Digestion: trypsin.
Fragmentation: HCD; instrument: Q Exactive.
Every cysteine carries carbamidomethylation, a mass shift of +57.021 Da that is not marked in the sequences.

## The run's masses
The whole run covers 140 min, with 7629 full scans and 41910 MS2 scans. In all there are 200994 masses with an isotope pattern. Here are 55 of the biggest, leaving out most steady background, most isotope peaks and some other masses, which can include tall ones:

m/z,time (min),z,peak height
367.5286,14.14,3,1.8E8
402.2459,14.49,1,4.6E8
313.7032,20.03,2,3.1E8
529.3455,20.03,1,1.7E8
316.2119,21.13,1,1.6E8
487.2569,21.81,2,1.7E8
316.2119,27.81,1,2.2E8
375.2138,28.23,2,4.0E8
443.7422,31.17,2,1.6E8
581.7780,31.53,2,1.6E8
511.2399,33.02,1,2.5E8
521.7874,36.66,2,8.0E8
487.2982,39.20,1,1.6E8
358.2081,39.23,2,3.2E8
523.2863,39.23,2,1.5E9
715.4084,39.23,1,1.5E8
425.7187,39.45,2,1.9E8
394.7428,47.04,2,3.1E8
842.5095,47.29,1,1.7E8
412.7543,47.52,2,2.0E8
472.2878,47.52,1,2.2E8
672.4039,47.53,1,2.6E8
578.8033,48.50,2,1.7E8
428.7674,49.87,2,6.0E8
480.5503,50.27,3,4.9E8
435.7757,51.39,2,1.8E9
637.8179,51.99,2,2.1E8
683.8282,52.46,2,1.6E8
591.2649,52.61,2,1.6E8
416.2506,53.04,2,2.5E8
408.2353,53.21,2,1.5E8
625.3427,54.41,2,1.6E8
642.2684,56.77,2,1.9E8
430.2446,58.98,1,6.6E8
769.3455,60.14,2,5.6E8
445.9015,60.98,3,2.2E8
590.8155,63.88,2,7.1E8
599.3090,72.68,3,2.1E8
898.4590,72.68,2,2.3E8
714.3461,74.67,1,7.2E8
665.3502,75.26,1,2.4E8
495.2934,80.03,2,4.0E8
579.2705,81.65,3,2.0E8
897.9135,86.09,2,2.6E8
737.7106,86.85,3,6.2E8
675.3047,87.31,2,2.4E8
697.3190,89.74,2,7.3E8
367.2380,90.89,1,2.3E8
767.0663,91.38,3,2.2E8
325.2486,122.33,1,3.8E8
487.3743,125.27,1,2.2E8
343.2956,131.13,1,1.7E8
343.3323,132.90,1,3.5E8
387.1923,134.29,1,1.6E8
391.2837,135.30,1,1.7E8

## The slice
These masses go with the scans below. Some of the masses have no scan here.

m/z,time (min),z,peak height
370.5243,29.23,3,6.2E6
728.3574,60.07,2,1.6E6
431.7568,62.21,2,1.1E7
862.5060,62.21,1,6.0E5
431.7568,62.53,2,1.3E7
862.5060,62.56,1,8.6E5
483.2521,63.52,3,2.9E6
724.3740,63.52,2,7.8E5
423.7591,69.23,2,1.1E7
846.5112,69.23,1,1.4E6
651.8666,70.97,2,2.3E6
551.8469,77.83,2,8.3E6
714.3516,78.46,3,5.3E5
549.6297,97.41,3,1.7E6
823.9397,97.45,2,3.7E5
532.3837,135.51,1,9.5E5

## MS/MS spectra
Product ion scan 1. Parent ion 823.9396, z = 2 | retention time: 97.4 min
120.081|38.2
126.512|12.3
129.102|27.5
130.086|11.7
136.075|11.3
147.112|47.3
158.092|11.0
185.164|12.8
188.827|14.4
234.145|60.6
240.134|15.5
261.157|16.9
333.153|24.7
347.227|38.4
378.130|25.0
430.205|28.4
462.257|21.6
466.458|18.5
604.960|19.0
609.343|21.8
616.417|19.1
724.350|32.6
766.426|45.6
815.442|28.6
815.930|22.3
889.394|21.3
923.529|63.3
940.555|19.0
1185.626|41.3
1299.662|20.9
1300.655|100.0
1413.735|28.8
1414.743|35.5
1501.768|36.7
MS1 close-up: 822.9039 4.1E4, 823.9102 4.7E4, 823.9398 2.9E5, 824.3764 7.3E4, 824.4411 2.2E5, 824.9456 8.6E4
Best hit: DTGRPALIVFDDLSK [0.99]
Interpreted peaks: 1300.655: b12 | 923.529: b9 | 234.145: y2 | 147.112: y1 | 766.426: y14 2+ | 1185.626: b11 | 347.227: y3 | 120.081: immonium F | 1414.743: b13 M+1 | 724.350: y6 | 1413.735: b13 | 430.205: b4 | 129.102: y1-H2O | 378.130: int(FDD) | 609.343: y11 2+ | 462.257: y4 | 130.086: y1-NH3

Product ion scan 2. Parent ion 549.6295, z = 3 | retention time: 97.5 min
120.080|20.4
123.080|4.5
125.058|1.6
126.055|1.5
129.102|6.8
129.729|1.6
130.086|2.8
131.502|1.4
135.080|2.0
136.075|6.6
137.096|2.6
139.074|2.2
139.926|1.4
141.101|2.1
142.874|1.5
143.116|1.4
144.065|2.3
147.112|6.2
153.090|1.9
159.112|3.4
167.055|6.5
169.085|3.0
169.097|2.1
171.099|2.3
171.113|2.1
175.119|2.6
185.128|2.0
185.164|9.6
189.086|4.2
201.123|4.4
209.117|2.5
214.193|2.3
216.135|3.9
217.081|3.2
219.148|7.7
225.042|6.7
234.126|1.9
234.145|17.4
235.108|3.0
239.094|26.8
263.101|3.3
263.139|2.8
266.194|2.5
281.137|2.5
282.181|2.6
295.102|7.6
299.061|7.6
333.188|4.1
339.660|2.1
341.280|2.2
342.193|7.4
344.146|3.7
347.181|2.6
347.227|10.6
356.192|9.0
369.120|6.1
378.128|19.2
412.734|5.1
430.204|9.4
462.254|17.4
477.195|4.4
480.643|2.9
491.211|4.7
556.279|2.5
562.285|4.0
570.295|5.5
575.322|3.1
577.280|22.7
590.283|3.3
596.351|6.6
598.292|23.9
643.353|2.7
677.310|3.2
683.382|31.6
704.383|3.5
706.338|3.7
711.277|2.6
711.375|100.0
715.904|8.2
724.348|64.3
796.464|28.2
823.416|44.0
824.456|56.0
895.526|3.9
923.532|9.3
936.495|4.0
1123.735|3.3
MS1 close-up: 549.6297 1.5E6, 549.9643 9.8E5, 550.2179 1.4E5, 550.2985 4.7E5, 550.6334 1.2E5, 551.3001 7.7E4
Same neutral mass as scan 1, at another charge and at about the same time. Shared peaks include scan 1's b4, b9, y1, y2, y3, y4 and y6.
Best hit: DTGRPALIVFDDLSK [0.99]
Interpreted peaks: 711.375: b7 | 724.348: y6 | 824.456: b8 | 823.416: y7 | 683.382: a7 | 796.464: a8 | 598.292: b6 | 577.280: y5 | 120.080: immonium F | 378.128: int(FDD) | 462.254: y4 | 234.145: y2 | 347.227: y3 | 430.204: b4 | 923.532: b9 | 356.192: b7 2+ | 715.904: y13 2+ | 129.102: y1-H2O | 147.112: y1 | 570.295: a6 | 412.734: b8 2+ | 491.211: int(FDDL) | 201.123: int(LS) | 477.195: int(VFDD) | 189.086: a2 | 936.495: y8 | 895.526: a9 | 216.135: y2-H2O | 706.338: y6-H2O | 344.146: int(DDL) | 263.101: int(FD) | 217.081: b2 | 235.108: int(FD-CO) | 130.086: y1-NH3 | 282.181: int(PAL) | 141.101: int(PA-CO) | 169.097: int(PA) | 185.128: int(AL)

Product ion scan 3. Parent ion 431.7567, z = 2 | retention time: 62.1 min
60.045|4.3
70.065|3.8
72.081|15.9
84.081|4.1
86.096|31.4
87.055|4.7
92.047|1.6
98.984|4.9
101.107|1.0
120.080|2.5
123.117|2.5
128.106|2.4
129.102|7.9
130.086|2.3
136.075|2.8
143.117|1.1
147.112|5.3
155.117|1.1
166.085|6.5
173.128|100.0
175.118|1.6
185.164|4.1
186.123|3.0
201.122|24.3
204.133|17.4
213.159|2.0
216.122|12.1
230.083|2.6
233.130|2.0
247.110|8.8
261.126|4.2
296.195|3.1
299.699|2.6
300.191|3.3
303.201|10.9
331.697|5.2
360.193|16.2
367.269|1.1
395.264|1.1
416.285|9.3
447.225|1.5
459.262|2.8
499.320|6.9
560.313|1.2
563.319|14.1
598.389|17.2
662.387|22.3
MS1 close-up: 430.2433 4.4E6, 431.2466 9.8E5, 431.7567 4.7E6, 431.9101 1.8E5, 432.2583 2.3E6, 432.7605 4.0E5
Best hit: SLVM[Oxidation]LVGK [0.99]
Interpreted peaks: 173.128: a2 | 86.096: immonium L/I | 201.122: b2 | 662.387: y6 | 204.133: y2 | 598.389: y6-CH4SO | 360.193: int(LVM[Oxidation]) | 72.081: immonium V | 563.319: y5 | 303.201: y3 | 416.285: y4 | 247.110: int(VM[Oxidation]) | 129.102: y1-H2O | 499.320: y5-CH4SO | 147.112: y1 | 331.697: y6 2+ | 60.045: a1 | 261.126: int(M[Oxidation]L) | 185.164: int(LV-CO) | 84.081: immonium K-NH3 | 300.191: b3 | 186.123: y2-H2O | 459.262: int(VM[Oxidation]LV) | 299.699: y6-CH4SO 2+ | 130.086: y1-NH3 | 213.159: int(LV) | 233.130: int(M[Oxidation]L-CO) | 447.225: b4 | 560.313: b5 | 101.107: immonium K

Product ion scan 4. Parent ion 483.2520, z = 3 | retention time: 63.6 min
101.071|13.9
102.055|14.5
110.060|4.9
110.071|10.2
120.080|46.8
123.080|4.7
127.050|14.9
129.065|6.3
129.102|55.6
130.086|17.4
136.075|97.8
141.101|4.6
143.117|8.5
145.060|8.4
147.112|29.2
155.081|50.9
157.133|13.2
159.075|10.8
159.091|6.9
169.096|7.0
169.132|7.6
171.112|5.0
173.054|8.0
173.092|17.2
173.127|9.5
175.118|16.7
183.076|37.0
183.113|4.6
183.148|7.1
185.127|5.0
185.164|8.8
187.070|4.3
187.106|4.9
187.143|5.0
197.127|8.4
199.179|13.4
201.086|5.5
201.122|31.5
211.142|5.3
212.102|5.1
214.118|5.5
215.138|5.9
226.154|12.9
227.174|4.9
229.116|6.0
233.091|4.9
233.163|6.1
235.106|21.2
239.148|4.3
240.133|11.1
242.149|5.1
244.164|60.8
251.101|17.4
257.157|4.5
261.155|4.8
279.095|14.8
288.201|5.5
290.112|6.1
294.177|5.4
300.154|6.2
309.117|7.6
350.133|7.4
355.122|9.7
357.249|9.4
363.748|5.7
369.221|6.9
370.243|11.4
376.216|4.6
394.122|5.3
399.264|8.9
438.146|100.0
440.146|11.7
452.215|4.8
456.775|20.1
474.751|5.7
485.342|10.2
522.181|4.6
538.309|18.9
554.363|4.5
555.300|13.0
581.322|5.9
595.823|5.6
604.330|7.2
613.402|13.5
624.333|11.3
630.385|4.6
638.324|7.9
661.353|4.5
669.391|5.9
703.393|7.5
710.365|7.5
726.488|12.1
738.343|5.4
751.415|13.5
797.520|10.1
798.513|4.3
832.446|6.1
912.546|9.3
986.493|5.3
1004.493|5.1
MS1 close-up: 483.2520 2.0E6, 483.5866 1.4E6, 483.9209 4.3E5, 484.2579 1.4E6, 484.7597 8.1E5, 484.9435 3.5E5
Best hit: EAGDYEGLQKLPK [0.99]
Interpreted peaks: 136.075: immonium Y | 244.164: y2 | 129.102: y1-H2O | 183.076: b2-H2O | 147.112: y1 | 456.775: y8 2+ | 538.309: y9 2+ | 130.086: y1-NH3 | 173.092: a2 | 102.055: a1 | 101.071: immonium Q | 613.402: y5 | 226.154: y2-H2O | 726.488: y6 | 370.243: int(LQK) | 624.333: y11 2+ | 485.342: y4 | 355.122: b4-H2O | 357.249: y3 | 912.546: y8 | 350.133: int(YEG) | 300.154: int(EGL) | 363.748: y6 2+ | 595.823: y10 2+ | 201.086: b2

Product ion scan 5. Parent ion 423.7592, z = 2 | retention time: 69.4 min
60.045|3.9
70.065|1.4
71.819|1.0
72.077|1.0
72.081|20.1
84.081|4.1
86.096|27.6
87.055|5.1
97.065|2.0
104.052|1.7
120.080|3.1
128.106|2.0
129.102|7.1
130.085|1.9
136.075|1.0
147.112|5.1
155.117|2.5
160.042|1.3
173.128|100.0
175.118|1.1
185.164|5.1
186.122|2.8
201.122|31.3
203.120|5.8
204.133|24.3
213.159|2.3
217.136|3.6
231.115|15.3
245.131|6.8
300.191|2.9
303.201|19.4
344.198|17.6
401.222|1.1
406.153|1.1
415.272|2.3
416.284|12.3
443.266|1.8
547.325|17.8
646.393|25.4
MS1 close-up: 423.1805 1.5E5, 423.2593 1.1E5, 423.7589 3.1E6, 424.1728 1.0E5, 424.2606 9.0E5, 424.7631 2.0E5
Relative to scan 3, the neutral mass is about 16.00 Da lighter. The peaks in common include scan 3's b2, b3, y1, y2, y3 and y4. Moved by the same mass: that scan's y5 to 547.325, y6 to 646.393.
Best hit: SLVMLVGK [0.99]
Interpreted peaks: 173.128: a2 | 201.122: b2 | 86.096: immonium L/I | 646.393: y6 | 204.133: y2 | 72.081: immonium V | 303.201: y3 | 547.325: y5 | 344.198: int(LVM) | 231.115: int(VM) | 416.284: y4 | 129.102: y1-H2O | 245.131: int(ML) | 203.120: int(VM-CO) | 185.164: int(LV-CO) | 147.112: y1 | 84.081: immonium K-NH3 | 60.045: a1 | 217.136: int(ML-CO) | 300.191: b3 | 186.122: y2-H2O | 213.159: int(LV) | 130.085: y1-NH3 | 443.266: int(VMLV) | 104.052: immonium M | 401.222: int(MLVG)

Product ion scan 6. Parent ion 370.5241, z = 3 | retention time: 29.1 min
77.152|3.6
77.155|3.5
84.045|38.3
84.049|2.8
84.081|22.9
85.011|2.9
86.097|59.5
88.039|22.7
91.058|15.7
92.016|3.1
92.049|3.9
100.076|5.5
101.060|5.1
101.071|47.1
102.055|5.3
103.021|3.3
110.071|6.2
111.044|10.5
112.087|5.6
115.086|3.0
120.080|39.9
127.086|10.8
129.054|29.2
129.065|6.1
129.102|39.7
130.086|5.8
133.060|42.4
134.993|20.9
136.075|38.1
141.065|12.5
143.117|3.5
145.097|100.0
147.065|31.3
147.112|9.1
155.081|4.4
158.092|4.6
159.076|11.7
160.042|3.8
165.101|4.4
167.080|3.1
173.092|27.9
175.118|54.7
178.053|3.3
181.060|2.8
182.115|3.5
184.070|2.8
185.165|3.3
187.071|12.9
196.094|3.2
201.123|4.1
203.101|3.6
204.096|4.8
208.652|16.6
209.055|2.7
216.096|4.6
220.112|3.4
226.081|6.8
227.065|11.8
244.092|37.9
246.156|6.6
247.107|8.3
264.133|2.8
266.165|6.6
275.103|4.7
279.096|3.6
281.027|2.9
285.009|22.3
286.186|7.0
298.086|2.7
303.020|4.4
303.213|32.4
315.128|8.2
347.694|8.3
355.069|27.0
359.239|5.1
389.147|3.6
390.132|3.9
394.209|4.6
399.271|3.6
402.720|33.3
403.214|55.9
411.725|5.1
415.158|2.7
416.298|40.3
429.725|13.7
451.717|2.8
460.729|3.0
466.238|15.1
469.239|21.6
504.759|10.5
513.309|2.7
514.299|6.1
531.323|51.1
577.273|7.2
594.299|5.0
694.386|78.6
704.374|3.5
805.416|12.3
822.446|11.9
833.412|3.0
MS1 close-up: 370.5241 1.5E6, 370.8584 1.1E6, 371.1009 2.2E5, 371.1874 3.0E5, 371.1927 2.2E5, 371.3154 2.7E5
Best hit: TADGFSLDRK [0.65]; alternatively TADGFSDLRK [0.35]
These differ by one swap of neighbours.
Interpreted peaks for the leading candidate: 145.097: a2 | 86.097: immonium L/I | 403.214: y7-NH3 2+ | 531.323: y4 | 120.080: immonium F | 129.102: y1-H2O | 244.092: int(ADG) | 402.720: y7-H2O 2+ | 303.213: y2 | 173.092: b2 | 84.081: immonium K-NH3 | 88.039: immonium D | 469.239: y8 2+ | 805.416: y7-NH3 | 822.446: y7 | 504.759: y9 2+ | 147.112: y1 | 286.186: y2-NH3 | 266.165: y4 2+ | 514.299: y4-NH3 | 130.086: y1-NH3 | 112.087: immonium R-NH3 | 411.725: y7 2+ | 155.081: b2-H2O | 460.729: y8-NH3 2+ | 513.309: y4-H2O

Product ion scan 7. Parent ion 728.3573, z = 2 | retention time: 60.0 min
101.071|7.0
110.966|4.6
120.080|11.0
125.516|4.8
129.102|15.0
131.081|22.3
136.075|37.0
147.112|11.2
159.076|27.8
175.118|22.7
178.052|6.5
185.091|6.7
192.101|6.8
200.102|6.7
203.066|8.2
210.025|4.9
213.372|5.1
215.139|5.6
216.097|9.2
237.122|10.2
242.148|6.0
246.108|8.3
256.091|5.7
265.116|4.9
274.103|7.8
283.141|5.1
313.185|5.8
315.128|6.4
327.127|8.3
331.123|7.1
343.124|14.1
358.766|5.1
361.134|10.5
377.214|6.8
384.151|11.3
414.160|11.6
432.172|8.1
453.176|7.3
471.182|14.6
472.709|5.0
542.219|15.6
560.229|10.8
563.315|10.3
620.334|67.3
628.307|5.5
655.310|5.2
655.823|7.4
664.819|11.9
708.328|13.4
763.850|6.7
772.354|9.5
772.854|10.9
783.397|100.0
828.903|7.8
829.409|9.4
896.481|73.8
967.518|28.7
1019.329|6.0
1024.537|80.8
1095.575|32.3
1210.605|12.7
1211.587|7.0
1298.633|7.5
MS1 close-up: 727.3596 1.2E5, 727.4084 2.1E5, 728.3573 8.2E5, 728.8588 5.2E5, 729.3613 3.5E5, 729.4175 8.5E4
Best hit: SASDAGALYGSVTTR [0.99]
Interpreted peaks: 783.397: y7 | 1024.537: y10 | 896.481: y8 | 620.334: y6 | 136.075: immonium Y | 1095.575: y11 | 967.518: y9 | 159.076: b2 | 175.118: y1 | 131.081: a2 | 542.219: b7-H2O | 471.182: b6-H2O | 343.124: b4-H2O | 1210.605: y12 | 414.160: b5-H2O | 560.229: b7 | 361.134: b4 | 563.315: y5 | 246.108: b3 | 203.066: int(SD) | 432.172: b5 | 274.103: int(ASD) | 331.123: int(SDAG) | 377.214: y3 | 200.102: int(AGA) | 315.128: int(DAGA) | 242.148: int(GAL) | 313.185: int(AGAL) | 256.091: int(ASD-H2O) | 655.310: b8-H2O

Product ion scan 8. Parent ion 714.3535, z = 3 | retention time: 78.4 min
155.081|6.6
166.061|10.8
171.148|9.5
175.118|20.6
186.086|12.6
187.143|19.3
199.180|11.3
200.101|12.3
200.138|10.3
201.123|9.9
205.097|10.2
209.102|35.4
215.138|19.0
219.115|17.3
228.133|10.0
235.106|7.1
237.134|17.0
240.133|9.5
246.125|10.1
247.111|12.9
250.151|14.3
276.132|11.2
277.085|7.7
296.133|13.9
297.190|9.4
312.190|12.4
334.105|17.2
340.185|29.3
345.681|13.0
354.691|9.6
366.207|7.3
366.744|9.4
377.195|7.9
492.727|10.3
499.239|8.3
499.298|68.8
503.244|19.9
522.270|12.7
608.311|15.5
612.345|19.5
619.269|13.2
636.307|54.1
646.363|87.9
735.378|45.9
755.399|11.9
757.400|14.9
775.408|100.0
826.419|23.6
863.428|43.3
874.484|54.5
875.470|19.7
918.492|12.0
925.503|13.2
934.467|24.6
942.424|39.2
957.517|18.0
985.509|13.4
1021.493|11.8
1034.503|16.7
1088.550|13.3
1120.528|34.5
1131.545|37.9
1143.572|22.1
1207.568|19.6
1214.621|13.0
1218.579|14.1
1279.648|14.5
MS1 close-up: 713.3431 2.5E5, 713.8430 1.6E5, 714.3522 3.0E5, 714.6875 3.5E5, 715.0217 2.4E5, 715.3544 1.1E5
Best hit: VHGLDNVQAGEM[Oxidation]VEFPGGIR [0.99]
Interpreted peaks: 775.408: y7 | 646.363: y6 | 499.298: y5 | 874.484: y8 | 636.307: b6 | 735.378: b7 | 863.428: b8 | 1120.528: b11 | 934.467: b9 | 1143.572: y11-CH4SO | 175.118: y1 | 1207.568: y11 | 957.517: y9-CH4SO | 219.115: int(M[Oxidation]V-CO) | 334.105: int(GEM[Oxidation]) | 237.134: b2 | 608.311: a6 | 757.400: y7-H2O | 250.151: y5 2+ | 619.269: b6-NH3 | 247.111: int(M[Oxidation]V) | 522.270: b5 | 200.101: int(QA) | 1021.493: y9 | 200.138: int(VQ-CO) | 228.133: int(VQ) | 277.085: int(EM[Oxidation]) | 155.081: int(PG)

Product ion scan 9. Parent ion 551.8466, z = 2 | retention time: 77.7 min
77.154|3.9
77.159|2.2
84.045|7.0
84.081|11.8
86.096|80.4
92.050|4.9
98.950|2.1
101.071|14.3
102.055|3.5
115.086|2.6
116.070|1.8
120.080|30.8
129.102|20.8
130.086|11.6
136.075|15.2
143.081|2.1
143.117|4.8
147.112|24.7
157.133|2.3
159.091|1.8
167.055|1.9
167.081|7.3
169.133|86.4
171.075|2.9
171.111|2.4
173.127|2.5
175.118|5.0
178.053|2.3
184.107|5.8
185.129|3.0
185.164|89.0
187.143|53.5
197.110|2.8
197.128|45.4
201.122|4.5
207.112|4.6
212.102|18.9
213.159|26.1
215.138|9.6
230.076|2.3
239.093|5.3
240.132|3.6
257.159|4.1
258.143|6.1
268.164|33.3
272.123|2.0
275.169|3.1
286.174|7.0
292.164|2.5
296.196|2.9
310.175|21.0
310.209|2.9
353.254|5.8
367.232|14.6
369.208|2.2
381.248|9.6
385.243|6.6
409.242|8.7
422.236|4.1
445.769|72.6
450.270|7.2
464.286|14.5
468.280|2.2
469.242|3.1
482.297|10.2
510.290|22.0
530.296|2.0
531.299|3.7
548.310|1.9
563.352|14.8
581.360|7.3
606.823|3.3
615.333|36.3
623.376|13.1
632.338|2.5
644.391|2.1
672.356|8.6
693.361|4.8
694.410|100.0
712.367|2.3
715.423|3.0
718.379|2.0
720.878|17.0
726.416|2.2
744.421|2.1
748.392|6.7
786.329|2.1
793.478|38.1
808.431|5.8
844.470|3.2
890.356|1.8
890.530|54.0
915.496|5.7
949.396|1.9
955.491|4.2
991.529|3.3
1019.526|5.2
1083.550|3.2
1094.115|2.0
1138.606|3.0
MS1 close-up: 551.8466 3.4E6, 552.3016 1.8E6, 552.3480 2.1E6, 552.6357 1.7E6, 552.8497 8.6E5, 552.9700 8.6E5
Best hit: VLPVAITVYK [0.99]
Interpreted peaks: 694.410: y6 | 185.164: a2 | 169.133: int(PV-CO) | 86.096: immonium L/I | 445.769: y8 2+ | 890.530: y8 | 187.143: int(IT-CO) | 197.128: int(PV) | 793.478: y7 | 268.164: int(PVA) | 213.159: b2 | 147.112: y1 | 510.290: y4 | 310.175: y2 | 129.102: y1-H2O | 136.075: immonium Y | 623.376: y5 | 84.081: immonium K-NH3 | 130.086: y1-NH3 | 482.297: int(PVAIT) | 381.248: int(LPVA) | 215.138: int(IT) | 409.242: y3 | 581.360: int(PVAITV) | 286.174: int(AIT) | 385.243: int(VAIT) | 143.117: int(VA-CO) | 201.122: int(TV) | 185.129: int(AI) | 310.209: b3 | 292.164: y2-H2O | 173.127: int(TV-CO) | 171.111: int(VA) | 157.133: int(AI-CO)

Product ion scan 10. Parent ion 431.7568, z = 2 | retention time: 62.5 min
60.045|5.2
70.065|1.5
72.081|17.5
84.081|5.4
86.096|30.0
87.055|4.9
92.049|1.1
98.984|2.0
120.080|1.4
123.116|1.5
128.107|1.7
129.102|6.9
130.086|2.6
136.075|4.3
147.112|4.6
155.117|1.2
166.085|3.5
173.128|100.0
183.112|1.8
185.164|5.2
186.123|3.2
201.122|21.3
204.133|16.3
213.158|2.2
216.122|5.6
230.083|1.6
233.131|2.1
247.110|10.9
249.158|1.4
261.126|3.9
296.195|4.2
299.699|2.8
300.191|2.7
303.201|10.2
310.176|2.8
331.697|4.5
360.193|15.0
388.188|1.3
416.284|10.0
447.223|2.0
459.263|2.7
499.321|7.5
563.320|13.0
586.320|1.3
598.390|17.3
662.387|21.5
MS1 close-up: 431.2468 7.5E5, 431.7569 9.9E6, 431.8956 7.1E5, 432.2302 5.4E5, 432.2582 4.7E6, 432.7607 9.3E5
The same precursor as scan 3 and at about the same time. The peaks in common include scan 3's b4, y1, y2, y3, y4, y5, y6 and y6 2+.
Best hit: SLVM[Oxidation]LVGK [0.99]
Interpreted peaks: 173.128: a2 | 86.096: immonium L/I | 662.387: y6 | 201.122: b2 | 72.081: immonium V | 598.390: y6-CH4SO | 204.133: y2 | 360.193: int(LVM[Oxidation]) | 563.320: y5 | 247.110: int(VM[Oxidation]) | 303.201: y3 | 416.284: y4 | 499.321: y5-CH4SO | 129.102: y1-H2O | 84.081: immonium K-NH3 | 185.164: int(LV-CO) | 60.045: a1 | 147.112: y1 | 331.697: y6 2+ | 261.126: int(M[Oxidation]L) | 186.123: y2-H2O | 299.699: y6-CH4SO 2+ | 459.263: int(VM[Oxidation]LV) | 300.191: b3 | 130.086: y1-NH3 | 213.158: int(LV) | 233.131: int(M[Oxidation]L-CO) | 447.223: b4 | 183.112: b2-H2O

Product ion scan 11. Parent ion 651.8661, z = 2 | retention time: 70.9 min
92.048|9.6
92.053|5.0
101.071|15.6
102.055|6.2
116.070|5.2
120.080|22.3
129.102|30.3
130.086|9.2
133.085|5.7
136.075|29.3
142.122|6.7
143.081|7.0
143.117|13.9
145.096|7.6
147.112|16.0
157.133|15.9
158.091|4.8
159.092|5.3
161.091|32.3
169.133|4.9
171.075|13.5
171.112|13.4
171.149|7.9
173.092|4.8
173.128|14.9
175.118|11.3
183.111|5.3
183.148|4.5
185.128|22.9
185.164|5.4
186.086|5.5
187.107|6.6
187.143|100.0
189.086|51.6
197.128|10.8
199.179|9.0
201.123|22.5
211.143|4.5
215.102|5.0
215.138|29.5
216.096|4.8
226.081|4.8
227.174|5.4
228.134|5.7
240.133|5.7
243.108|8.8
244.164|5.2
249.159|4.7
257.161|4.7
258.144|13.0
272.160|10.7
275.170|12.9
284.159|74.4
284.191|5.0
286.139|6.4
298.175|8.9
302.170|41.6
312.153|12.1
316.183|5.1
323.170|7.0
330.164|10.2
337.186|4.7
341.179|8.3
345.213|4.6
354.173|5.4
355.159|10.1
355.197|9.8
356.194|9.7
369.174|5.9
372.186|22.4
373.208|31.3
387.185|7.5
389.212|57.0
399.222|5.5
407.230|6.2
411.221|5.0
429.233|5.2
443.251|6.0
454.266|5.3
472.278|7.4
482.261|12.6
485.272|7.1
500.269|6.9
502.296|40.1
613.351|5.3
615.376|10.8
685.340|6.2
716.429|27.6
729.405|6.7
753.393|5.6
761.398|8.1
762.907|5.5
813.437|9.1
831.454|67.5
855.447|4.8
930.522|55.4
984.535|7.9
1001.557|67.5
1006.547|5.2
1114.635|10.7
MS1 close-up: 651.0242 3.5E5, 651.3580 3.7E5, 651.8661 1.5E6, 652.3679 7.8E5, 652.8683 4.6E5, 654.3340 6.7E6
Best hit: TSIAVDTILNQK [0.99]
Interpreted peaks: 187.143: int(TI-CO) | 284.159: b3-H2O | 1001.557: y9 | 831.454: y7 | 389.212: y3 | 930.522: y8 | 189.086: b2 | 302.170: b3 | 502.296: y4 | 161.091: a2 | 373.208: b4 | 129.102: y1-H2O | 215.138: int(TI) | 716.429: y6 | 185.128: int(IA) | 201.123: int(SI) | 372.186: y3-NH3 | 147.112: y1 | 157.133: int(IA-CO) | 101.071: immonium Q | 173.128: int(SI-CO) | 143.117: int(AV-CO) | 171.075: b2-H2O | 171.112: int(AV) | 258.144: y2-NH3 | 275.170: y2 | 312.153: int(DTI-H2O) | 615.376: y5 | 197.128: int(TI-H2O) | 272.160: int(SIA) | 1114.635: y10 | 330.164: int(DTI) | 355.197: b4-H2O | 356.194: int(LNQ) | 130.086: y1-NH3 | 813.437: y7-H2O | 199.179: int(IL-CO) | 243.108: int(NQ) | 984.535: y9-NH3 | 387.185: int(AVDT) | 472.278: b5 | 485.272: y4-NH3 | 187.107: int(VD-CO) | 286.139: int(AVD) | 443.251: int(DTIL) | 228.134: int(LN) | 399.222: int(IAVD) | 227.174: int(IL) | 183.111: int(SI-H2O) | 454.266: b5-H2O | 429.233: int(VDTI) | 215.102: int(VD) | 257.161: y2-H2O | 345.213: a4

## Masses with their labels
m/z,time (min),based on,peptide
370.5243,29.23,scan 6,TADGFSLDRK (uncertain)
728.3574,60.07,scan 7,SASDAGALYGSVTTR
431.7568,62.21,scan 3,SLVM[Oxidation]LVGK
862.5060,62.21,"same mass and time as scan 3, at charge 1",SLVM[Oxidation]LVGK
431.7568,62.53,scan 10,SLVM[Oxidation]LVGK
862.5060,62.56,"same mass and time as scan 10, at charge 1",SLVM[Oxidation]LVGK
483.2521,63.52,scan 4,EAGDYEGLQKLPK
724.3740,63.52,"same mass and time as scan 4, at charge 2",EAGDYEGLQKLPK
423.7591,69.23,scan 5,SLVMLVGK
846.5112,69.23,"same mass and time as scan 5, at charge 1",SLVMLVGK
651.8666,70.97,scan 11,TSIAVDTILNQK
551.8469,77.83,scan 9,VLPVAITVYK
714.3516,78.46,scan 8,VHGLDNVQAGEM[Oxidation]VEFPGGIR
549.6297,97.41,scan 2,DTGRPALIVFDDLSK
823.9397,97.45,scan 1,DTGRPALIVFDDLSK
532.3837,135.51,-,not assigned